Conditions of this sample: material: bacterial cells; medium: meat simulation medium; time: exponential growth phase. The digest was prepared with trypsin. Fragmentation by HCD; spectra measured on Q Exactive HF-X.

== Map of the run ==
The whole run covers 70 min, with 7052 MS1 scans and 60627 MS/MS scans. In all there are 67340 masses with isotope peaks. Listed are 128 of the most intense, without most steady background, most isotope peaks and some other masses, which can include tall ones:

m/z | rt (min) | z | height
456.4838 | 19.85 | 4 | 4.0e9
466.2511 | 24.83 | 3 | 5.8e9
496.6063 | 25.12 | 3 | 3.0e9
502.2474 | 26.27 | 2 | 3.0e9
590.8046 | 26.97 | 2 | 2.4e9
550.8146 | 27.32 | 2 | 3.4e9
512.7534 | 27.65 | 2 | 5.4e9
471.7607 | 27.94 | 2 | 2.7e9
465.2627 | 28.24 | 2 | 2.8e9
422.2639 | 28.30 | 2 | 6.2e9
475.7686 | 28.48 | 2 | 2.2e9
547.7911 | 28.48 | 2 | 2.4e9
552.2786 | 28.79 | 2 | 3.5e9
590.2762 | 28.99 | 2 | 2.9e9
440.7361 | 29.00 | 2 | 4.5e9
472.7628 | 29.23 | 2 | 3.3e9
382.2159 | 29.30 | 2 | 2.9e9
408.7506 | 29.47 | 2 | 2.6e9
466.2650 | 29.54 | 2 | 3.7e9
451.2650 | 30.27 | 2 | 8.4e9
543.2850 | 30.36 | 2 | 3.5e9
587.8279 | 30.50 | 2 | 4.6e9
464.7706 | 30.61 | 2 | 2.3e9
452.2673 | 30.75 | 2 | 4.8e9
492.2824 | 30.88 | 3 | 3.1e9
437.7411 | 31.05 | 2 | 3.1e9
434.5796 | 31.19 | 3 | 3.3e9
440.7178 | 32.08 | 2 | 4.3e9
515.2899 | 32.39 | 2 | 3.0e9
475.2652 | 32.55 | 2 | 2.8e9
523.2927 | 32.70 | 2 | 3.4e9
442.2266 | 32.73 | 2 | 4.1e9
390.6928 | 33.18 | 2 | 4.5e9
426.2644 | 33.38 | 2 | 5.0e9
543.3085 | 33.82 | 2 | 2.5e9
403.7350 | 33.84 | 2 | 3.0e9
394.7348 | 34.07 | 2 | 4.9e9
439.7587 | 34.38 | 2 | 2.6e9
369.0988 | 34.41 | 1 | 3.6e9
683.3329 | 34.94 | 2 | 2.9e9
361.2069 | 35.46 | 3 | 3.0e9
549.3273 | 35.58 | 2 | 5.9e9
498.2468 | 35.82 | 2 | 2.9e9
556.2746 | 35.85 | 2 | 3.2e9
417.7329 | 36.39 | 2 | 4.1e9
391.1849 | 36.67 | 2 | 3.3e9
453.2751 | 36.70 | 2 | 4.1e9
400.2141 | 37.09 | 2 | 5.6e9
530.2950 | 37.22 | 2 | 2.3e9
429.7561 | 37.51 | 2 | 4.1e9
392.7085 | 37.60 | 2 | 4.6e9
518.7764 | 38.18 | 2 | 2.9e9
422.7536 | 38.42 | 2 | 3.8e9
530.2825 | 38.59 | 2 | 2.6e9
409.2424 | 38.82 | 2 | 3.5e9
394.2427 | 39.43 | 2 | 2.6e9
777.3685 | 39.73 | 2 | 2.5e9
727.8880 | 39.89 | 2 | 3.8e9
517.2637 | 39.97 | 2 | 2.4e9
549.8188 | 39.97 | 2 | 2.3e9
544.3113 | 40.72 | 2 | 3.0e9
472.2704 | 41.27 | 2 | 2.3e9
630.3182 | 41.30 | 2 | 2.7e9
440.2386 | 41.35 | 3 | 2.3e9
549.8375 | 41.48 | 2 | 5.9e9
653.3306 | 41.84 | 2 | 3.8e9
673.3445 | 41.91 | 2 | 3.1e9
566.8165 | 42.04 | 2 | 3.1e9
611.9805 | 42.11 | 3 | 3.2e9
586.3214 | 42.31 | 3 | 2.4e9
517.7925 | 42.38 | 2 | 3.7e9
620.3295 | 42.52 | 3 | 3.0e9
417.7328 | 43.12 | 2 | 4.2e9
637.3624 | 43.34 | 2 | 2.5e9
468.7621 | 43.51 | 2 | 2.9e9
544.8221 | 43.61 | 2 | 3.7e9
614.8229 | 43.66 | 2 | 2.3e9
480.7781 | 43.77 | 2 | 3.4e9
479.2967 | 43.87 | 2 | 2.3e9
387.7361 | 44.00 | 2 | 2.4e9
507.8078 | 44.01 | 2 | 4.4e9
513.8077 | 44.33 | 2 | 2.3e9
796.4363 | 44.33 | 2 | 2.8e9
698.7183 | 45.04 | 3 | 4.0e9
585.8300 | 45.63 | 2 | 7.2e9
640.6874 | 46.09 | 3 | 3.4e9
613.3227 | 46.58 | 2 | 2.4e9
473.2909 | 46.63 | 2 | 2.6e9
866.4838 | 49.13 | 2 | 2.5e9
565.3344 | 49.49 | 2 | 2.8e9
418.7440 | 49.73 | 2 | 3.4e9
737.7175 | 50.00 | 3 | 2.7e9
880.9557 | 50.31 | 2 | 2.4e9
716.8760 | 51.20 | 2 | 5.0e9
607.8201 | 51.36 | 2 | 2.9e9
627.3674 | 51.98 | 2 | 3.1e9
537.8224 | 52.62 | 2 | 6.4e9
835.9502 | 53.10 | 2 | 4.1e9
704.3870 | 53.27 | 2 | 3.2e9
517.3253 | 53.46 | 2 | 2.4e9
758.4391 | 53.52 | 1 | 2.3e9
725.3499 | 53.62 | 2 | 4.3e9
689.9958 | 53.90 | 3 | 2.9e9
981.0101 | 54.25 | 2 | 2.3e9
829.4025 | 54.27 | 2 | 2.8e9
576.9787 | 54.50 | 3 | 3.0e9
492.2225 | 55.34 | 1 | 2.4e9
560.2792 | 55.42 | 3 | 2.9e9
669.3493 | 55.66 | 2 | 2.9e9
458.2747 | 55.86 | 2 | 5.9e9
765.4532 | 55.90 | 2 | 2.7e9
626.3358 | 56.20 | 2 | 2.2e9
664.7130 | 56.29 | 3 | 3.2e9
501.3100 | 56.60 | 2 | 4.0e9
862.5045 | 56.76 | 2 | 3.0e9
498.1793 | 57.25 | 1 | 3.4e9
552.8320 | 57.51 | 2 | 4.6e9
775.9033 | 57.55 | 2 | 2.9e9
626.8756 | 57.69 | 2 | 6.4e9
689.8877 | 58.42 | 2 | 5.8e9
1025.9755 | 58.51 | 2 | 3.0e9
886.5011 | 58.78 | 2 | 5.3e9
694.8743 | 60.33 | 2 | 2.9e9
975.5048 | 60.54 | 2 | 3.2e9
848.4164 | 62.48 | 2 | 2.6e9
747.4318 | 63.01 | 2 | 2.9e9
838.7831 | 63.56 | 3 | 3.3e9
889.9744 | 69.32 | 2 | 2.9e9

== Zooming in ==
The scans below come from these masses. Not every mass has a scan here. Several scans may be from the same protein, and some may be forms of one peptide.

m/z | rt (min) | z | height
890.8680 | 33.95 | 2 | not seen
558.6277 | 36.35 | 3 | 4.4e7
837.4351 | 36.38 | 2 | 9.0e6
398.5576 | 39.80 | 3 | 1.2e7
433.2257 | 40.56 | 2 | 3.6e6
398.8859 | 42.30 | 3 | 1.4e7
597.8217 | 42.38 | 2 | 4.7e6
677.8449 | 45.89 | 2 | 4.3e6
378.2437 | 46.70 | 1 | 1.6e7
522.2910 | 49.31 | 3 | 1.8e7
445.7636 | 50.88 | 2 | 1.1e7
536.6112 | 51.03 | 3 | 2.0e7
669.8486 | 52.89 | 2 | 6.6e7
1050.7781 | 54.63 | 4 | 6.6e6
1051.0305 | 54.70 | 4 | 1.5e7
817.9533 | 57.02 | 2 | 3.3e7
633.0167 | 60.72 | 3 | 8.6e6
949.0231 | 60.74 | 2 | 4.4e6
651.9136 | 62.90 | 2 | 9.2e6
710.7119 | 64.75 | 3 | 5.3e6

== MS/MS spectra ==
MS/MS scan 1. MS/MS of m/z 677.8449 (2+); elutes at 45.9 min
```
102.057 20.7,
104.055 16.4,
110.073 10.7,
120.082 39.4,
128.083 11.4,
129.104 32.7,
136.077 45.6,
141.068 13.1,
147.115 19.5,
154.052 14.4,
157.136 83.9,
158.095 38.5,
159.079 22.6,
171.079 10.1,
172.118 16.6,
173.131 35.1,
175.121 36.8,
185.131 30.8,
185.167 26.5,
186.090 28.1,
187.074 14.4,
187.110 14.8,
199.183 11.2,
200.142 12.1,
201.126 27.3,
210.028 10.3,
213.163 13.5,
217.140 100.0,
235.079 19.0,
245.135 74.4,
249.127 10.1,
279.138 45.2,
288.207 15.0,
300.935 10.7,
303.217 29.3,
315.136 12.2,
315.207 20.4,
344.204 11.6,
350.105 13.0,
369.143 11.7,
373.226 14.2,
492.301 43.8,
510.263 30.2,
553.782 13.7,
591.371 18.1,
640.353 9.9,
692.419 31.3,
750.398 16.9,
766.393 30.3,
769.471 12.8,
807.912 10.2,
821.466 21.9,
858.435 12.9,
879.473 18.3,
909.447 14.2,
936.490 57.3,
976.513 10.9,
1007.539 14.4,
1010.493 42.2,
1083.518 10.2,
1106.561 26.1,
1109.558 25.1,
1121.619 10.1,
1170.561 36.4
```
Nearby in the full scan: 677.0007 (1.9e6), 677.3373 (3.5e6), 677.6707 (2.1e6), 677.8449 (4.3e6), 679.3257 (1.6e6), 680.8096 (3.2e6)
Assigned peaks: 157.136 = a2, 936.490 = y8, 492.301 = y4, 120.082 = immonium F, 158.095 = y1-NH3, 175.121 = y1, 1170.561 = y10, 692.419 = y6, 185.131 = b2, 1106.561 = y10-CH4SO, 821.466 = y7, 102.057 = immonium E, 591.371 = y5, 104.055 = immonium M, 288.207 = y2, 350.105 = internal SM(ox)D, 1083.518 = y9
ID: AISM(ox)DETVGFIR (0.99)
From: Dihydrolipoyl dehydrogenase (lpdA, A0AB35G0N3)
Likely also present: MLVTNDAVSFEK, charge 2, m/z 677.35; its peaks: 147.115 = y1, 245.135 = b2, 344.204 = b3, 510.263 = y4, 909.447 = y8, 1010.493 = y9, 1109.558 = y10

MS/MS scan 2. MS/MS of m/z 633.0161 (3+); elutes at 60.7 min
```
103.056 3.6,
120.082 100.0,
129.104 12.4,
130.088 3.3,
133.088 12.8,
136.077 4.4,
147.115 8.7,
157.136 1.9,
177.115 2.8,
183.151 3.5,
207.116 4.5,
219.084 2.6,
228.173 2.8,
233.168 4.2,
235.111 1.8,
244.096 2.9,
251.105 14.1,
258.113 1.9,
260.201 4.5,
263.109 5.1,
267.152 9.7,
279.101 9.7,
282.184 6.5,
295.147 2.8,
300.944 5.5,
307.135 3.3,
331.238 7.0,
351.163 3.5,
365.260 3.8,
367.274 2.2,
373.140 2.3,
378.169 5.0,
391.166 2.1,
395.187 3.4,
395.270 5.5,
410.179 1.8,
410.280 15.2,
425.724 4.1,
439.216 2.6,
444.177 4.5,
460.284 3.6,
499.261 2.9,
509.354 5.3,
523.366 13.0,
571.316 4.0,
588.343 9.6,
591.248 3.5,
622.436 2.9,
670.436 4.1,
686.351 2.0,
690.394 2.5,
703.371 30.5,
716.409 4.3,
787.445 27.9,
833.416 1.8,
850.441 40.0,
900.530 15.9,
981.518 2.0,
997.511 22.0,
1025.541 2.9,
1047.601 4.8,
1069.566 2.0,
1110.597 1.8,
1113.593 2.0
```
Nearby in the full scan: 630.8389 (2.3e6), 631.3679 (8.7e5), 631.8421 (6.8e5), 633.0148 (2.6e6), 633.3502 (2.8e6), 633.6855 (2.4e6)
Assigned peaks: 120.082 = immonium F, 850.441 = y7, 703.371 = y6, 787.445 = b7, 997.511 = y8, 900.530 = b8, 410.280 = internal KPIA, 251.105 = a2, 129.104 = y1-H2O, 279.101 = b2, 267.152 = internal FF-CO, 588.343 = y5, 147.115 = y1, 331.238 = y3, 282.184 = internal PIA, 395.270 = internal PIAI, 378.169 = b3, 1047.601 = b9, 260.201 = y2, 444.177 = internal DQEA, 136.077 = immonium Y, 716.409 = b6, 425.724 = y7 2+, 571.316 = y5-NH3, 460.284 = y4, 130.088 = y1-NH3, 499.261 = y8 2+, 244.096 = internal DQ, 228.173 = internal VK, 295.147 = internal FF, 373.140 = internal DQE, 391.166 = internal FDQ, 686.351 = y6-NH3, 258.113 = internal QE, 1110.597 = y9, 833.416 = y7-NH3, 410.179 = internal FFD
ID: DYVKPIAIFFDQEALK (0.99)
From: TetR/AcrR family transcriptional regulator (KII88_08690, A0AB35G1B9)

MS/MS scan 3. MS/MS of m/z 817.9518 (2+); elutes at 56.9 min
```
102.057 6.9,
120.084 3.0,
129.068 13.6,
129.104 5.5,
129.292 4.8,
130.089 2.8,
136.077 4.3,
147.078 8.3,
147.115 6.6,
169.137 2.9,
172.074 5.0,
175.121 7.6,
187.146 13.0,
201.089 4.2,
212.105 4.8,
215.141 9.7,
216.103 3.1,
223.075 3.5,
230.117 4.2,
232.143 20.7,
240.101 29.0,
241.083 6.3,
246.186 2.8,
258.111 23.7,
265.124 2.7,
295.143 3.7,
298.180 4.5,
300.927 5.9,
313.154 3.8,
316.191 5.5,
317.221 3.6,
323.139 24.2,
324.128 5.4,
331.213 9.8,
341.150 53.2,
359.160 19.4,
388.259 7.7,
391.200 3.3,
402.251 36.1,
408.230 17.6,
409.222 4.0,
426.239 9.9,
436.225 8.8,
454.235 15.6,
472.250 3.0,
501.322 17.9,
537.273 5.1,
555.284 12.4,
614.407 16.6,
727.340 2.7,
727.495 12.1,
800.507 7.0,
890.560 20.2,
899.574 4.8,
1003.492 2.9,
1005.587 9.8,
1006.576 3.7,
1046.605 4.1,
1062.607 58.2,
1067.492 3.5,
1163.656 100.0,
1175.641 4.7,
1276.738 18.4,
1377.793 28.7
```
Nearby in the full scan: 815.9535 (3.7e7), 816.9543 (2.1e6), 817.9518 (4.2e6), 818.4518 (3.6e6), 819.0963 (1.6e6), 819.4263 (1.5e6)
Assigned peaks: 1163.656 = y11, 1062.607 = y10, 341.150 = b3-H2O, 402.251 = y4, 240.101 = b2-H2O, 1377.793 = y13, 258.111 = b2, 232.143 = y2, 890.560 = y8, 359.160 = b3, 1276.738 = y12, 501.322 = y5, 614.407 = y6, 454.235 = b4-H2O, 187.146 = internal TI-CO, 555.284 = b5-H2O, 727.495 = y7, 331.213 = y3, 1005.587 = y9, 215.141 = internal TI, 175.121 = y1, 102.057 = a1, 241.083 = b2-NH3, 316.191 = internal TIT, 298.180 = internal TIT-H2O, 136.077 = immonium Y, 230.117 = a2, 472.250 = b4, 1003.492 = b9-H2O, 727.340 = b7-H2O
ID: EQTITGDYLLVAVGR (0.99)
From: Dihydrolipoyl dehydrogenase (lpdA, A0AB35G0N3)
Likely also present: GNTDAEM(ox)VDALIAAVK, charge 2, m/z 817.42; its peaks: 147.115 = y1, 172.074 = b2, 246.186 = y2, 317.221 = y3, 388.259 = y4, 1046.605 = y10, 1175.641 = y11

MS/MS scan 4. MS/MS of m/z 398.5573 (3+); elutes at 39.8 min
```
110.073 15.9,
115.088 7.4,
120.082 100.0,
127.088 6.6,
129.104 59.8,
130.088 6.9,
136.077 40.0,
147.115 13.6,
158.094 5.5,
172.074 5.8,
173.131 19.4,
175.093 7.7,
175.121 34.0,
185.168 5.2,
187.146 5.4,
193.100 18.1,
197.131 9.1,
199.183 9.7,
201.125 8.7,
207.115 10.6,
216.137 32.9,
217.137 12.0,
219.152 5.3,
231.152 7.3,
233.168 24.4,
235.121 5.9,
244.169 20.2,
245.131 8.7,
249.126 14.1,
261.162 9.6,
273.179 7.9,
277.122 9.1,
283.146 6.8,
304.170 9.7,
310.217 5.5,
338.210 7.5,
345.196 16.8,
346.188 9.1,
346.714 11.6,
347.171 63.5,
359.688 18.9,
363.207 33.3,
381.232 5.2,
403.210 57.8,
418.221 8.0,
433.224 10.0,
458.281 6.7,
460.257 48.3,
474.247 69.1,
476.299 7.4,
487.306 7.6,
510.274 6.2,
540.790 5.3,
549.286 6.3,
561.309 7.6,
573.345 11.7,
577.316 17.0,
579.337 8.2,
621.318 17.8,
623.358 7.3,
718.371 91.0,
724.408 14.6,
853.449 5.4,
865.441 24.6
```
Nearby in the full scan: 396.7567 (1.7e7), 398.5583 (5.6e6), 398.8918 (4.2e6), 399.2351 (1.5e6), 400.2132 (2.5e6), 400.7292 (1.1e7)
Assigned peaks: 120.082 = immonium F, 718.371 = y7, 474.247 = y5, 403.210 = y4, 460.257 = internal SKFP, 175.121 = y1, 363.207 = internal SKF, 216.137 = internal SK, 865.441 = y8, 173.131 = a2, 359.688 = y7 2+, 621.318 = y6, 345.196 = internal SKF-H2O, 217.137 = internal FP-CO, 573.345 = b5, 433.224 = y8 2+, 346.188 = y3, 245.131 = internal FP, 201.125 = b2, 458.281 = b4-H2O, 510.274 = b10 2+, 172.074 = internal GN, 158.094 = y1-NH3, 540.790 = y10 2+
ID: ISKFPFAGNGR (0.99)
From: Dihydrolipoyl dehydrogenase (lpdA, A0AB35G0N3)

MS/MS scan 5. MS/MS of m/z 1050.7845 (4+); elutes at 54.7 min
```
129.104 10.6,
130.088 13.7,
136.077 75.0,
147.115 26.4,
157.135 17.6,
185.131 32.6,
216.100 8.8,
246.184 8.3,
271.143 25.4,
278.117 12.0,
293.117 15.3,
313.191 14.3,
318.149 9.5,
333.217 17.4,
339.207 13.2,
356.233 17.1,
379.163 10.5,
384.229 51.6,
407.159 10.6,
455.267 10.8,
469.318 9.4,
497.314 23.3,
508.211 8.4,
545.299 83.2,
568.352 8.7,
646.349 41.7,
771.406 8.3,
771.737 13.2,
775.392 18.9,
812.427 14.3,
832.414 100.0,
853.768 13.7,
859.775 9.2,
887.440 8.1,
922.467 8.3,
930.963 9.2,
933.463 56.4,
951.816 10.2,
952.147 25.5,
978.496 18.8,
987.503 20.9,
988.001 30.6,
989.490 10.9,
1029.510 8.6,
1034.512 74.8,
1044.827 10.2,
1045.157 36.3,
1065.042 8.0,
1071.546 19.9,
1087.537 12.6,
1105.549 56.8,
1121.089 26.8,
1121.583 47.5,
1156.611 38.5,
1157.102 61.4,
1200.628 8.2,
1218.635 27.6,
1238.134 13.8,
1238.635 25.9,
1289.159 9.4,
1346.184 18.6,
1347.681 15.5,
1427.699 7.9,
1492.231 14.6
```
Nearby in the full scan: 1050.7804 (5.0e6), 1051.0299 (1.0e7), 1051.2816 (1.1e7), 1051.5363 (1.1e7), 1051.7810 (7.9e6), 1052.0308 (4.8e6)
Assigned peaks: 832.414 = y8, 545.299 = y5, 136.077 = immonium Y, 1034.512 = y10, 1105.549 = y11, 933.463 = y9, 384.229 = b5, 1121.583 = b22 2+ 13C, 646.349 = y6, 1156.611 = b23 2+, 185.131 = b2, 988.001 = b19 2+ 13C, 1218.635 = y12, 1121.089 = b22 2+, 147.115 = y1, 1238.635 = b24 2+ 13C, 952.147 = b27 3+ 13C, 271.143 = internal AAGA, 497.314 = b6, 987.503 = b19 2+, 1071.546 = b21 2+, 775.392 = y7, 978.496 = b19-H2O 2+, 157.135 = a2, 333.217 = y3, 356.233 = a5, 1347.681 = y13, 293.117 = internal YE, 313.191 = b4, 812.427 = b9, 1238.134 = b24 2+, 130.088 = y1-NH3, 771.737 = b23 3+ 13C, 339.207 = internal PAVA, 1087.537 = y11-H2O, 278.117 = internal NY, 407.159 = internal NYE, 129.104 = y1-H2O, 379.163 = internal YTN, 951.816 = b27 3+, 469.318 = a6, 930.963 = b18 2+, 216.100 = internal TN, 568.352 = b7, 508.211 = internal TNYE, 771.406 = b23 3+, 246.184 = y2, 1200.628 = y12-H2O, 887.440 = b17 2+
ID: IAAGAIAEDPQAHDLHYSLPAVAYTNYELATTGETPDSVK (0.99)
From: Dihydrolipoyl dehydrogenase (lpdA, A0AB35G0N3)

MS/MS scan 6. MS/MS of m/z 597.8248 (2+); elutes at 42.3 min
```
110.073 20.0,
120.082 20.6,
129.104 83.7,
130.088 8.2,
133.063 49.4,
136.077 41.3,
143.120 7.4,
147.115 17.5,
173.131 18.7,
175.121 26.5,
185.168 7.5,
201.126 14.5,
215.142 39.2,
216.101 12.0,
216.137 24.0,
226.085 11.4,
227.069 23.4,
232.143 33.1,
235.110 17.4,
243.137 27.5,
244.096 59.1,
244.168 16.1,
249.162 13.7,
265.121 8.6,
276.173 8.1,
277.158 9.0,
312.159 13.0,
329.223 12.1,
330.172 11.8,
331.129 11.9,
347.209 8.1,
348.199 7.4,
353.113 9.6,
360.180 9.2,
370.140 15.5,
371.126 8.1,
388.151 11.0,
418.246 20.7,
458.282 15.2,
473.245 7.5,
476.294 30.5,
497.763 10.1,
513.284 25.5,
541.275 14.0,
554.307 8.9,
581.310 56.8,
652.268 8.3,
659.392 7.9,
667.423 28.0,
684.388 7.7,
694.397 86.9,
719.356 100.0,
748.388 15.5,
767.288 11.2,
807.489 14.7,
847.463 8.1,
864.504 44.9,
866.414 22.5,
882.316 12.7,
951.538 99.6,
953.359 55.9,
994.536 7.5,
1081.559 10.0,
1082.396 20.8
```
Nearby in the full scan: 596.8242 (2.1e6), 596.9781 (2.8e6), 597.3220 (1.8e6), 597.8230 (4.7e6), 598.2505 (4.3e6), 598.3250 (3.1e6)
Compared with scan 4, this peptide measures about 0.98 Da heavier. The peaks in common include scan 4's b2 and y1. Moved by the same mass, divided by the ion's charge: scan 4's y7 to 719.356, y7 2+ to 360.180, y8 to 866.414, y10 2+ to 541.275.
Assigned peaks: 719.356 = y7, 244.096 = internal AGN(deam), 232.143 = y2, 476.294 = b4, 175.121 = y1, 866.414 = y8, 120.082 = immonium F, 173.131 = a2, 458.282 = b4-H2O, 201.126 = b2, 541.275 = y10 2+, 329.223 = b3, 497.763 = y9 2+, 1081.559 = y10, 360.180 = y7 2+, 473.245 = b9-H2O 2+, 994.536 = y9
ID: ISKFPFAGN(deam)GR (0.85)
From: Dihydrolipoyl dehydrogenase (lpdA, A0AB35G0N3)

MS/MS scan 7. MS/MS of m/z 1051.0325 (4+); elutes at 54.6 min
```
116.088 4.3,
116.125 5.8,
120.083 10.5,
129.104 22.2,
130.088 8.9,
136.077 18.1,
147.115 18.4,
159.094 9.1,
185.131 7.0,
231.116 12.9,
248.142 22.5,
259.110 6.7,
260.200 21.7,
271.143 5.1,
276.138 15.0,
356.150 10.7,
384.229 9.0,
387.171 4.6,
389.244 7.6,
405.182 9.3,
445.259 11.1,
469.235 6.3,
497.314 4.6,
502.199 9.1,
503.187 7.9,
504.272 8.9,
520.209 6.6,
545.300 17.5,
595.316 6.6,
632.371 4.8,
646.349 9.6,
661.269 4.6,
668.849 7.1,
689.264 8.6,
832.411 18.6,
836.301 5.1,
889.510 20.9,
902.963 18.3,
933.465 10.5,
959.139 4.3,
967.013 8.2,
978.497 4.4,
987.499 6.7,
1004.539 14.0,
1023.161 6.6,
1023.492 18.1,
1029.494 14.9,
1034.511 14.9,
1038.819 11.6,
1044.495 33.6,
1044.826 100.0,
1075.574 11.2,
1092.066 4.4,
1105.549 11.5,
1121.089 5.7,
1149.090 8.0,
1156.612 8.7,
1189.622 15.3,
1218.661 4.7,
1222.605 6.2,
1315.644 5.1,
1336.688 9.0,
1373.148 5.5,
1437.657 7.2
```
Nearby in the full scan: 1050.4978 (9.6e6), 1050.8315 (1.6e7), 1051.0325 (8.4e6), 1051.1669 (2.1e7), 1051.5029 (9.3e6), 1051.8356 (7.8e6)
Assigned peaks: 129.104 = y1-H2O, 832.411 = y8, 147.115 = y1, 136.077 = immonium Y, 545.300 = y5, 1034.511 = y10, 1105.549 = y11, 933.465 = y9, 646.349 = y6, 384.229 = b5, 130.088 = y1-NH3, 185.131 = b2, 987.499 = b19 2+, 1121.089 = b22 2+, 1315.644 = y37 3+, 271.143 = internal AAGA, 497.314 = b6, 978.497 = b19-H2O 2+
ID: IAAGAIAEDPQAHDLHYSLPAVAYTNYELATTGETPDSVK at M+1 (0.85)
From: Dihydrolipoyl dehydrogenase (lpdA, A0AB35G0N3)

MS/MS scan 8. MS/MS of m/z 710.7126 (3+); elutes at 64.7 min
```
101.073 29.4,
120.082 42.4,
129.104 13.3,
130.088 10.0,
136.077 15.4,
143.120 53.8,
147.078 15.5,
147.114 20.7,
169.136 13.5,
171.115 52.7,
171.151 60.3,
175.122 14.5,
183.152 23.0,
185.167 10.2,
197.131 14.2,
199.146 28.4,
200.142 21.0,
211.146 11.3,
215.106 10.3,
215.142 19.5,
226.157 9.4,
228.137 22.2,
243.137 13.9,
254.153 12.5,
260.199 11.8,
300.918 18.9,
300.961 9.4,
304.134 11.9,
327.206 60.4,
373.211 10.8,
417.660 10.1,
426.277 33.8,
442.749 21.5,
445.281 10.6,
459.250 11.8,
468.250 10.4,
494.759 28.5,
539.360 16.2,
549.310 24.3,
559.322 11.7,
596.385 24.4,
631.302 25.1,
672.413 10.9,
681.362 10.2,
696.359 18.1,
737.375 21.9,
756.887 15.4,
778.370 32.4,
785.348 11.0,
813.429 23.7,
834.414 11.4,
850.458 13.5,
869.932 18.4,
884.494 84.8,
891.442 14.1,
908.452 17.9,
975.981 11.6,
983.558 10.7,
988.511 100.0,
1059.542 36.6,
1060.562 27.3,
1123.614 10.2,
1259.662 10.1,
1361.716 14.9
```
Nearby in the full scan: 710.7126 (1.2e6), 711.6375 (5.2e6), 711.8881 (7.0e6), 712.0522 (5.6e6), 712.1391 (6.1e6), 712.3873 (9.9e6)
Assigned peaks: 988.511 = y8, 143.120 = a2, 171.115 = b2, 120.082 = immonium F, 1059.542 = y9, 778.370 = y6, 494.759 = y8 2+, 631.302 = y5, 136.077 = immonium Y, 175.122 = y1, 891.442 = y7, 459.250 = y3, 373.211 = internal TSLA, 1259.662 = y11
ID: VASSFYITSLAPLFGDFHR at M+2 (0.99)
From: TetR/AcrR family transcriptional regulator (KII88_08690, A0AB35G1B9)

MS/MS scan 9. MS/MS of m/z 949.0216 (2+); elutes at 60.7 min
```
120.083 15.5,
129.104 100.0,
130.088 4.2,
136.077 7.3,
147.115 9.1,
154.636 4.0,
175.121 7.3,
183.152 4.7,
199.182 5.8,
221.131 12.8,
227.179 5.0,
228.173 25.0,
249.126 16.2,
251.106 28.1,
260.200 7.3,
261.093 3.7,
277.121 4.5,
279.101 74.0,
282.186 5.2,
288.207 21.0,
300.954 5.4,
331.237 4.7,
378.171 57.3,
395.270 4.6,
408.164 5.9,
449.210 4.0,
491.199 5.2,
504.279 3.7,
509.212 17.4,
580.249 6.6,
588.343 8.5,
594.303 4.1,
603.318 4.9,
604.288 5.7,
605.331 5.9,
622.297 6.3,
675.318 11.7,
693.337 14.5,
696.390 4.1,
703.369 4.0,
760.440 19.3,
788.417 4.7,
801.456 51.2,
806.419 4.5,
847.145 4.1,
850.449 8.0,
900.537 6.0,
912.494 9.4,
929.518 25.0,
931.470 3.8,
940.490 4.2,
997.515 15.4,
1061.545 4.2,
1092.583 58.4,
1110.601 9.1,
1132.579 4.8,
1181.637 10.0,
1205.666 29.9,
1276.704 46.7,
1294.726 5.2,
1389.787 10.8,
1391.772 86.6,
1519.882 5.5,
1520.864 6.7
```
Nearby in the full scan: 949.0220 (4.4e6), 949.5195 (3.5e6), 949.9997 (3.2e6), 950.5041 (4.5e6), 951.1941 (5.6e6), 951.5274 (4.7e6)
The same neutral mass as scan 2, in a different charge state and at about the same time. Recurring here: scan 2's y1, y2, y3, y5, y6, y7, y8 and y9.
Assigned peaks: 129.104 = y1-H2O, 1391.772 = y12, 279.101 = b2, 1092.583 = y9-H2O, 378.171 = b3, 801.456 = y14-NH3 2+, 1276.704 = y11-H2O, 251.106 = a2, 228.173 = internal VK, 760.440 = y13 2+, 120.083 = immonium F, 997.515 = y8, 1181.637 = y10, 1110.601 = y9, 147.115 = y1, 588.343 = y5, 850.449 = y7, 260.200 = y2, 136.077 = immonium Y, 900.537 = b8, 1519.882 = y13, 282.186 = internal PIA, 1294.726 = y11, 603.318 = b5, 331.237 = y3, 395.270 = internal PIAI, 130.088 = y1-NH3, 696.390 = y12 2+, 703.369 = y6, 261.093 = b2-H2O
ID: DYVKPIAIFFDQEALK (0.99)
From: TetR/AcrR family transcriptional regulator (KII88_08690, A0AB35G1B9)
Likely also present: TFEMIALYQPVTTDLR, charge 2, m/z 949.51; its peaks: 175.121 = y1, 249.126 = b2, 288.207 = y2, 509.212 = b4, 605.331 = y5, 622.297 = b5, 693.337 = b6, 806.419 = b7, 929.518 = y8, 1205.666 = y10, 1389.787 = y12

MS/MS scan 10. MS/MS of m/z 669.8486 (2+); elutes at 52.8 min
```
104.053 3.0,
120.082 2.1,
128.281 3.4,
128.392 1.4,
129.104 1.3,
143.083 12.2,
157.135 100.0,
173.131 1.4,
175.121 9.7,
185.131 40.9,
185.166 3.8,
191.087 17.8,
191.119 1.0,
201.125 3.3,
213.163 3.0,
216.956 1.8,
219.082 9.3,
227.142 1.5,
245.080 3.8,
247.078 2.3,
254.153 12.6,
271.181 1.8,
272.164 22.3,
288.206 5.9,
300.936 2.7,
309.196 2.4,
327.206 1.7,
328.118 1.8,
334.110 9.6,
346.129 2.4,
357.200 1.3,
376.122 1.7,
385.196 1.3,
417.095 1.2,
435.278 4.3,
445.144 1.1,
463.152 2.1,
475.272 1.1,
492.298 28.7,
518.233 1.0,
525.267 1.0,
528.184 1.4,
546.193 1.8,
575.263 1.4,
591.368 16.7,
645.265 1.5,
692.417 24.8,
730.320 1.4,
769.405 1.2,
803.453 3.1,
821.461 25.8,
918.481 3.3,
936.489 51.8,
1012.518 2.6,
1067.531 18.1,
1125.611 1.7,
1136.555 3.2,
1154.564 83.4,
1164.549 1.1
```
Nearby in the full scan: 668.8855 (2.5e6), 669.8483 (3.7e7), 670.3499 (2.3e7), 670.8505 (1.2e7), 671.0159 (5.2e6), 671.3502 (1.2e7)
Relative to scan 1, this peptide measures about 15.99 Da lighter. The peaks in common include that scan's b2, y1, y2, y4, y5, y6, y7 and y8. Moved by the same mass: that scan's y9 to 1067.531, y10 to 1154.564.
Assigned peaks: 157.135 = a2, 1154.564 = y10, 936.489 = y8, 185.131 = b2, 492.298 = y4, 821.461 = y7, 692.417 = y6, 272.164 = b3, 1067.531 = y9, 191.087 = internal SM-CO, 591.368 = y5, 254.153 = b3-H2O, 175.121 = y1, 334.110 = internal SMD, 219.082 = internal SM, 288.206 = y2, 435.278 = y3, 245.080 = internal DE, 201.125 = internal IS, 918.481 = y8-H2O, 1136.555 = y10-H2O, 803.453 = y7-H2O, 104.053 = immonium M, 346.129 = internal DET, 247.078 = internal MD, 120.082 = immonium F, 463.152 = internal SMDE, 328.118 = internal DET-H2O, 271.181 = y2-NH3, 376.122 = internal MDE, 173.131 = internal IS-CO, 730.320 = b7-H2O, 385.196 = b4-H2O, 475.272 = y4-NH3, 518.233 = b5, 525.267 = y9-H2O 2+
ID: AISMDETVGFIR (0.99)
From: Dihydrolipoyl dehydrogenase (lpdA, A0AB35G0N3)

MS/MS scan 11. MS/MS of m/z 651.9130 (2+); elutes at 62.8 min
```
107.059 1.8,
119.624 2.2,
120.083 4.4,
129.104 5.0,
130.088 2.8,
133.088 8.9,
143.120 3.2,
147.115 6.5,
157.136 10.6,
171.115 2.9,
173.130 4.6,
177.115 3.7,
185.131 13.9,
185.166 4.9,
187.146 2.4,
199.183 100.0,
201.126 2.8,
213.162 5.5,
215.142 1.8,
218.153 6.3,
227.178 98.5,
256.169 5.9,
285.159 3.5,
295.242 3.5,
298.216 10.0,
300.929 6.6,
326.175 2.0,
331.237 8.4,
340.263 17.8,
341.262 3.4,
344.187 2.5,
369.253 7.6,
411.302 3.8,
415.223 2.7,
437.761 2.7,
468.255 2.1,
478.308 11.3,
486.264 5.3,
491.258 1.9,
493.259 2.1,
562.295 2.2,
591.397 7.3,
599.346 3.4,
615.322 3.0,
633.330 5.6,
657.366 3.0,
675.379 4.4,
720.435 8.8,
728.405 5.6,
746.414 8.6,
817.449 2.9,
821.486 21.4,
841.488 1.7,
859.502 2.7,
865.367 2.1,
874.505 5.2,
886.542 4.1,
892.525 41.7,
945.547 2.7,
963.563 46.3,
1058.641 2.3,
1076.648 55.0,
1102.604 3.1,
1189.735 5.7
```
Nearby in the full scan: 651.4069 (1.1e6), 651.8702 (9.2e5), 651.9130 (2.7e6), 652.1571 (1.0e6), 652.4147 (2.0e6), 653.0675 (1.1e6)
Assigned peaks: 199.183 = a2, 227.178 = b2, 1076.648 = y10, 963.563 = y9, 892.525 = y8, 821.486 = y7, 340.263 = b3, 185.131 = internal LA, 478.308 = y4, 157.136 = internal LA-CO, 298.216 = internal LLA, 720.435 = y6, 331.237 = y3, 369.253 = internal LLAA, 591.397 = y5, 147.115 = y1, 218.153 = y2, 256.169 = internal LAA, 1189.735 = y11, 129.104 = y1-H2O, 120.083 = immonium F, 411.302 = b4, 201.126 = y2-NH3, 130.088 = y1-NH3, 415.223 = internal ATEL, 437.761 = y8-H2O 2+, 945.547 = y9-H2O, 344.187 = internal TEL, 1058.641 = y10-H2O, 326.175 = internal TEL-H2O, 491.258 = internal TELF
ID: ILLAATELFLAK (0.99)
From: TetR/AcrR family transcriptional regulator (KII88_08690, A0AB35G1B9)

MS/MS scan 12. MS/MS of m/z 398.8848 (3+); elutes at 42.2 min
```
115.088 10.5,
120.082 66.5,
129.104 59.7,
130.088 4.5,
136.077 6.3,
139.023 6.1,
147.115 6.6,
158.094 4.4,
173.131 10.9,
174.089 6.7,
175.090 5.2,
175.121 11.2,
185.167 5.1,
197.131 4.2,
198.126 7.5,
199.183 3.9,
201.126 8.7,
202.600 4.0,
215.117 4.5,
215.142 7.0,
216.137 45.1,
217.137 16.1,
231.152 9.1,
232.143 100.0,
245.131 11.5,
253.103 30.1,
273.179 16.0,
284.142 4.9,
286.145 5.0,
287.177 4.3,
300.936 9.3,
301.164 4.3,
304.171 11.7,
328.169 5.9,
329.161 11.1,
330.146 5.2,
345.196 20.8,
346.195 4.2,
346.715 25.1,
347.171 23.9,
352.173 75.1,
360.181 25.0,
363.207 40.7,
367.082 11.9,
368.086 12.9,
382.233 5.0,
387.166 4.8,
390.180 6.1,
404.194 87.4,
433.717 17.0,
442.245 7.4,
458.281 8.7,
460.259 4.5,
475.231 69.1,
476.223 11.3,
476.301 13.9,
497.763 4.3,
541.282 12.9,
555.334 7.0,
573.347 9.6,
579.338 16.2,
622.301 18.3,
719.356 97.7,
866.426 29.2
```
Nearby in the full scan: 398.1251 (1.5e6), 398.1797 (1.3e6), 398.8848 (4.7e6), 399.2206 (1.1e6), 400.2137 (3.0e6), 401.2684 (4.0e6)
Same neutral mass as scan 6, in a different charge state and at about the same time. Shared peaks include scan 6's b2, y1, y2, y7, y7 2+, y8, y9 2+ and y10 2+.
Assigned peaks: 232.143 = y2, 719.356 = y7, 404.194 = y4, 475.231 = y5, 120.082 = immonium F, 216.137 = internal SK, 363.207 = internal SKF, 866.426 = y8, 360.181 = y7 2+, 347.171 = y3, 345.196 = internal SKF-H2O, 622.301 = y6, 433.717 = y8 2+, 217.137 = internal FP-CO, 541.282 = y10 2+, 245.131 = internal FP, 175.121 = y1, 329.161 = y3-H2O, 173.131 = a2, 573.347 = b5, 201.126 = b2, 458.281 = b4-H2O, 198.126 = internal SK-H2O, 555.334 = b5-H2O, 174.089 = y3 2+, 330.146 = y3-NH3, 387.166 = y4-NH3, 215.117 = y2-NH3, 460.259 = internal SKFP, 158.094 = y1-NH3, 287.177 = b5 2+, 497.763 = y9 2+, 202.600 = y4 2+
ID: ISKFPFAGN(deam)GR (0.99)
From: Dihydrolipoyl dehydrogenase (lpdA, A0AB35G0N3)

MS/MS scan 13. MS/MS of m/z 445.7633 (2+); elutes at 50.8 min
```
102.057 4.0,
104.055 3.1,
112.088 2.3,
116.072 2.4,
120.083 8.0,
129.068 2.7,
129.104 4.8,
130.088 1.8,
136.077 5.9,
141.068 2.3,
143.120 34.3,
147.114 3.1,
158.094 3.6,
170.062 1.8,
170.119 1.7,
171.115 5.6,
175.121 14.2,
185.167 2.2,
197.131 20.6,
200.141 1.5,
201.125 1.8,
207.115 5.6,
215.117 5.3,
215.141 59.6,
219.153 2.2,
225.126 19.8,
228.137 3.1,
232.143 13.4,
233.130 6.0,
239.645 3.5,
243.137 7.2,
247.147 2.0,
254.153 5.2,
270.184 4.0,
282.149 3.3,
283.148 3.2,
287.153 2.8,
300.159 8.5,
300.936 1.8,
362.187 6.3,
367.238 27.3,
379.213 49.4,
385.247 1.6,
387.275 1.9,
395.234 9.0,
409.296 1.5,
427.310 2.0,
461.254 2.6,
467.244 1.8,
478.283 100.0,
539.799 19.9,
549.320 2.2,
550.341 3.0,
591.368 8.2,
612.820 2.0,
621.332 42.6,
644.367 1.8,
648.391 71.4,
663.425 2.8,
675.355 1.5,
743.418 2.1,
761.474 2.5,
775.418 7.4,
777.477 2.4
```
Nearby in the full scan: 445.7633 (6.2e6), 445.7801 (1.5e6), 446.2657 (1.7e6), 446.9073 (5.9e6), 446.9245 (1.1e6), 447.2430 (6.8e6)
Assigned peaks: 478.283 = y4, 648.391 = y6, 215.141 = a2, 379.213 = y3, 143.120 = internal LG-CO, 225.126 = b2-H2O, 175.121 = y1, 232.143 = y2, 395.234 = b4-H2O, 300.159 = b3, 591.368 = y5, 120.083 = immonium F, 243.137 = b2, 362.187 = y3-NH3, 171.115 = internal LG, 215.117 = y2-NH3, 102.057 = a1, 270.184 = internal GIV, 158.094 = y1-NH3, 239.645 = y4 2+, 282.149 = b3-H2O, 461.254 = y4-NH3, 761.474 = y7, 112.088 = immonium R-NH3, 219.153 = internal VF-CO, 247.147 = internal VF
ID: ELGIVFGR (0.99)
From: TetR/AcrR family transcriptional regulator (KII88_08690, A0AB35G1B9)

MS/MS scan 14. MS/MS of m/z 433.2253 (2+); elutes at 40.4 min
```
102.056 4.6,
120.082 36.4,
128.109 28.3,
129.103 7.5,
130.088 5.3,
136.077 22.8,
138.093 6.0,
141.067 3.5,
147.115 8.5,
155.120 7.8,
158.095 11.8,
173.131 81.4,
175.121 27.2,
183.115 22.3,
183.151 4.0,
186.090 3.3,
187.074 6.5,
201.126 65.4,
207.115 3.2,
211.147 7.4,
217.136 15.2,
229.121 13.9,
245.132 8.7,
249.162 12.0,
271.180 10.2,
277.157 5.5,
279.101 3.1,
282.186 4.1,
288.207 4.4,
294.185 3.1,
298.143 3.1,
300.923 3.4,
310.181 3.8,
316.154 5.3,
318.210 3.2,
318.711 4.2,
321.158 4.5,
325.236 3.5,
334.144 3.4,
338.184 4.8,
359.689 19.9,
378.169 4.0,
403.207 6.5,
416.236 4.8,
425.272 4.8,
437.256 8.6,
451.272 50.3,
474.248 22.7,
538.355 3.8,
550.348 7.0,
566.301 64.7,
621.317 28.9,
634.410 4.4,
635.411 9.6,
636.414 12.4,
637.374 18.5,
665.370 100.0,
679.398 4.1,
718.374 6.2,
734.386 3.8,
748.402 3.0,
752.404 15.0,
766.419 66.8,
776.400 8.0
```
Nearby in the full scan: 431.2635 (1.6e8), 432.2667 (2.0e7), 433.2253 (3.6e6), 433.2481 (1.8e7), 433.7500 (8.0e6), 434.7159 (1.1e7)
Relative to scan 4, this peptide measures about 328.21 Da lighter. Recurring here: scan 4's y1, y4, y5, y6, y7 and y7 2+. Shifted by that mass: scan 4's b5 to 245.132 (b2 here).
Assigned peaks: 120.082 = immonium F, 621.317 = y6, 175.121 = y1, 474.248 = y5, 359.689 = y7 2+, 217.136 = a2, 158.095 = y1-NH3, 245.132 = b2, 403.207 = y4, 718.374 = y7
ID: FPFAGNGR (0.98)
From: Dihydrolipoyl dehydrogenase (lpdA, A0AB35G0N3)

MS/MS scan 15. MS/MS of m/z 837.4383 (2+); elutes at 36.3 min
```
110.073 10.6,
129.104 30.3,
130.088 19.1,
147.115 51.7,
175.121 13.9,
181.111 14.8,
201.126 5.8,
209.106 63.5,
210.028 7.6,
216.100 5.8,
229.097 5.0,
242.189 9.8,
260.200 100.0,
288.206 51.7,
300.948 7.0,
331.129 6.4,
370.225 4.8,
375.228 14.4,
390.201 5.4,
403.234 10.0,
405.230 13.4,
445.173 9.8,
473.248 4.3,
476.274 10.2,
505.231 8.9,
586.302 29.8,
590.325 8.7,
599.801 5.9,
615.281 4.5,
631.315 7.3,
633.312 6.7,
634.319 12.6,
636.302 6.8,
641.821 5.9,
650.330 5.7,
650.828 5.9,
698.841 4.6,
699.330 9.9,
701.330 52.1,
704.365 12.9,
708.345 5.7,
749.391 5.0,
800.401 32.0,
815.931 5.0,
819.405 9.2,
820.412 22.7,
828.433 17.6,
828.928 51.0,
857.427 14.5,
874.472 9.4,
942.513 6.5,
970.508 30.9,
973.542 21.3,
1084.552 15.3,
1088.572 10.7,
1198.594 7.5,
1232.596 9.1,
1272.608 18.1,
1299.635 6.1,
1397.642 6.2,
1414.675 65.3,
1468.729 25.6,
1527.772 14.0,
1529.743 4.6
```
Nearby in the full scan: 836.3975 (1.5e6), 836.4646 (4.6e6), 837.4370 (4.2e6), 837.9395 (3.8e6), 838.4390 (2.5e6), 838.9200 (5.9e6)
Assigned peaks: 260.200 = y2, 1414.675 = b13, 701.330 = b6, 147.115 = y1, 828.928 = precursor-NH3 2+, 800.401 = b7, 970.508 = b9, 129.104 = y1-H2O, 586.302 = b5, 973.542 = y9, 130.088 = y1-NH3, 828.433 = precursor-H2O 2+, 1084.552 = b10, 857.427 = b8, 375.228 = y3, 1527.772 = b14, 704.365 = y6, 1088.572 = y10, 476.274 = y4, 699.330 = b13-NH3 2+, 242.189 = y2-H2O, 445.173 = internal NNTD, 874.472 = y8, 590.325 = y5, 1198.594 = b11, 942.513 = a9, 331.129 = internal NTD, 1397.642 = b13-NH3, 1299.635 = b12, 650.828 = b12 2+ 13C, 599.801 = b11 2+, 216.100 = internal NT, 650.330 = b12 2+, 229.097 = internal NN, 370.225 = b3, 698.841 = b13-H2O 2+
ID: RVNTDDVGLNNTDIK (0.99)
From: Dihydrolipoyl dehydrogenase (lpdA, A0AB35G0N3)

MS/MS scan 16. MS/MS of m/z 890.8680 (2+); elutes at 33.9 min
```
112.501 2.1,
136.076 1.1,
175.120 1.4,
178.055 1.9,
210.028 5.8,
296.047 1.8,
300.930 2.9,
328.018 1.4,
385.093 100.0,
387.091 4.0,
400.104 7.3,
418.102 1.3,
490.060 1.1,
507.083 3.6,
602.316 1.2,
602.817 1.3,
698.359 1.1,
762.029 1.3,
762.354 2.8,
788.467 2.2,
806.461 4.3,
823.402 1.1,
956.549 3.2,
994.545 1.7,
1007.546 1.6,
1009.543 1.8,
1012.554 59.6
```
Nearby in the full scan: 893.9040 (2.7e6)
Assigned peaks: no ion series assigned
ID: no confident match

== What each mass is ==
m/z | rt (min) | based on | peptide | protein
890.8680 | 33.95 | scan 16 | no label | -
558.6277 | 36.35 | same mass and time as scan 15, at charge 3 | RVNTDDVGLNNTDIK | lpdA
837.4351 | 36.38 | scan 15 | RVNTDDVGLNNTDIK | lpdA
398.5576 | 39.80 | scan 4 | ISKFPFAGNGR | lpdA
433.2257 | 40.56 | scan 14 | FPFAGNGR | lpdA
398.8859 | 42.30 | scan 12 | ISKFPFAGN(deam)GR | lpdA
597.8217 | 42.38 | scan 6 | ISKFPFAGN(deam)GR | lpdA
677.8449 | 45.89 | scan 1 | AISM(ox)DETVGFIR | lpdA
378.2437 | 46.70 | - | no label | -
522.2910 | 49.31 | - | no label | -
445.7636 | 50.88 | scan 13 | ELGIVFGR | TetR/AcrR family transcriptional regulator (A0AB35G1B9)
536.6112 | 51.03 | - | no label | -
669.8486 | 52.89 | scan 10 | AISMDETVGFIR | lpdA
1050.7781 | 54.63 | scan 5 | IAAGAIAEDPQAHDLHYSLPAVAYTNYELATTGETPDSVK | lpdA
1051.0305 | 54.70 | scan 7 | IAAGAIAEDPQAHDLHYSLPAVAYTNYELATTGETPDSVK at M+1 | lpdA
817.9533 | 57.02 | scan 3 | EQTITGDYLLVAVGR | lpdA
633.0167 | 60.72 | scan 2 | DYVKPIAIFFDQEALK | TetR/AcrR family transcriptional regulator (A0AB35G1B9)
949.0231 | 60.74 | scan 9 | DYVKPIAIFFDQEALK | TetR/AcrR family transcriptional regulator (A0AB35G1B9)
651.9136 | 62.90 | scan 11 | ILLAATELFLAK | TetR/AcrR family transcriptional regulator (A0AB35G1B9)
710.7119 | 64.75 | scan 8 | VASSFYITSLAPLFGDFHR at M+2 | TetR/AcrR family transcriptional regulator (A0AB35G1B9)

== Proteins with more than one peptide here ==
- Scans 1, 3, 4, 5, 6, 7, 10, 12, 14 and 15: 6 peptides of Dihydrolipoyl dehydrogenase (lpdA, A0AB35G0N3). These scans cover residues 261-290, 332-371 and 379-401 of its 469 residues.
- Scans 2, 8, 9, 11 and 13: 4 peptides of TetR/AcrR family transcriptional regulator (KII88_08690, A0AB35G1B9). These scans cover residues 15-26, 121-144 and 153-171 of its 196 residues.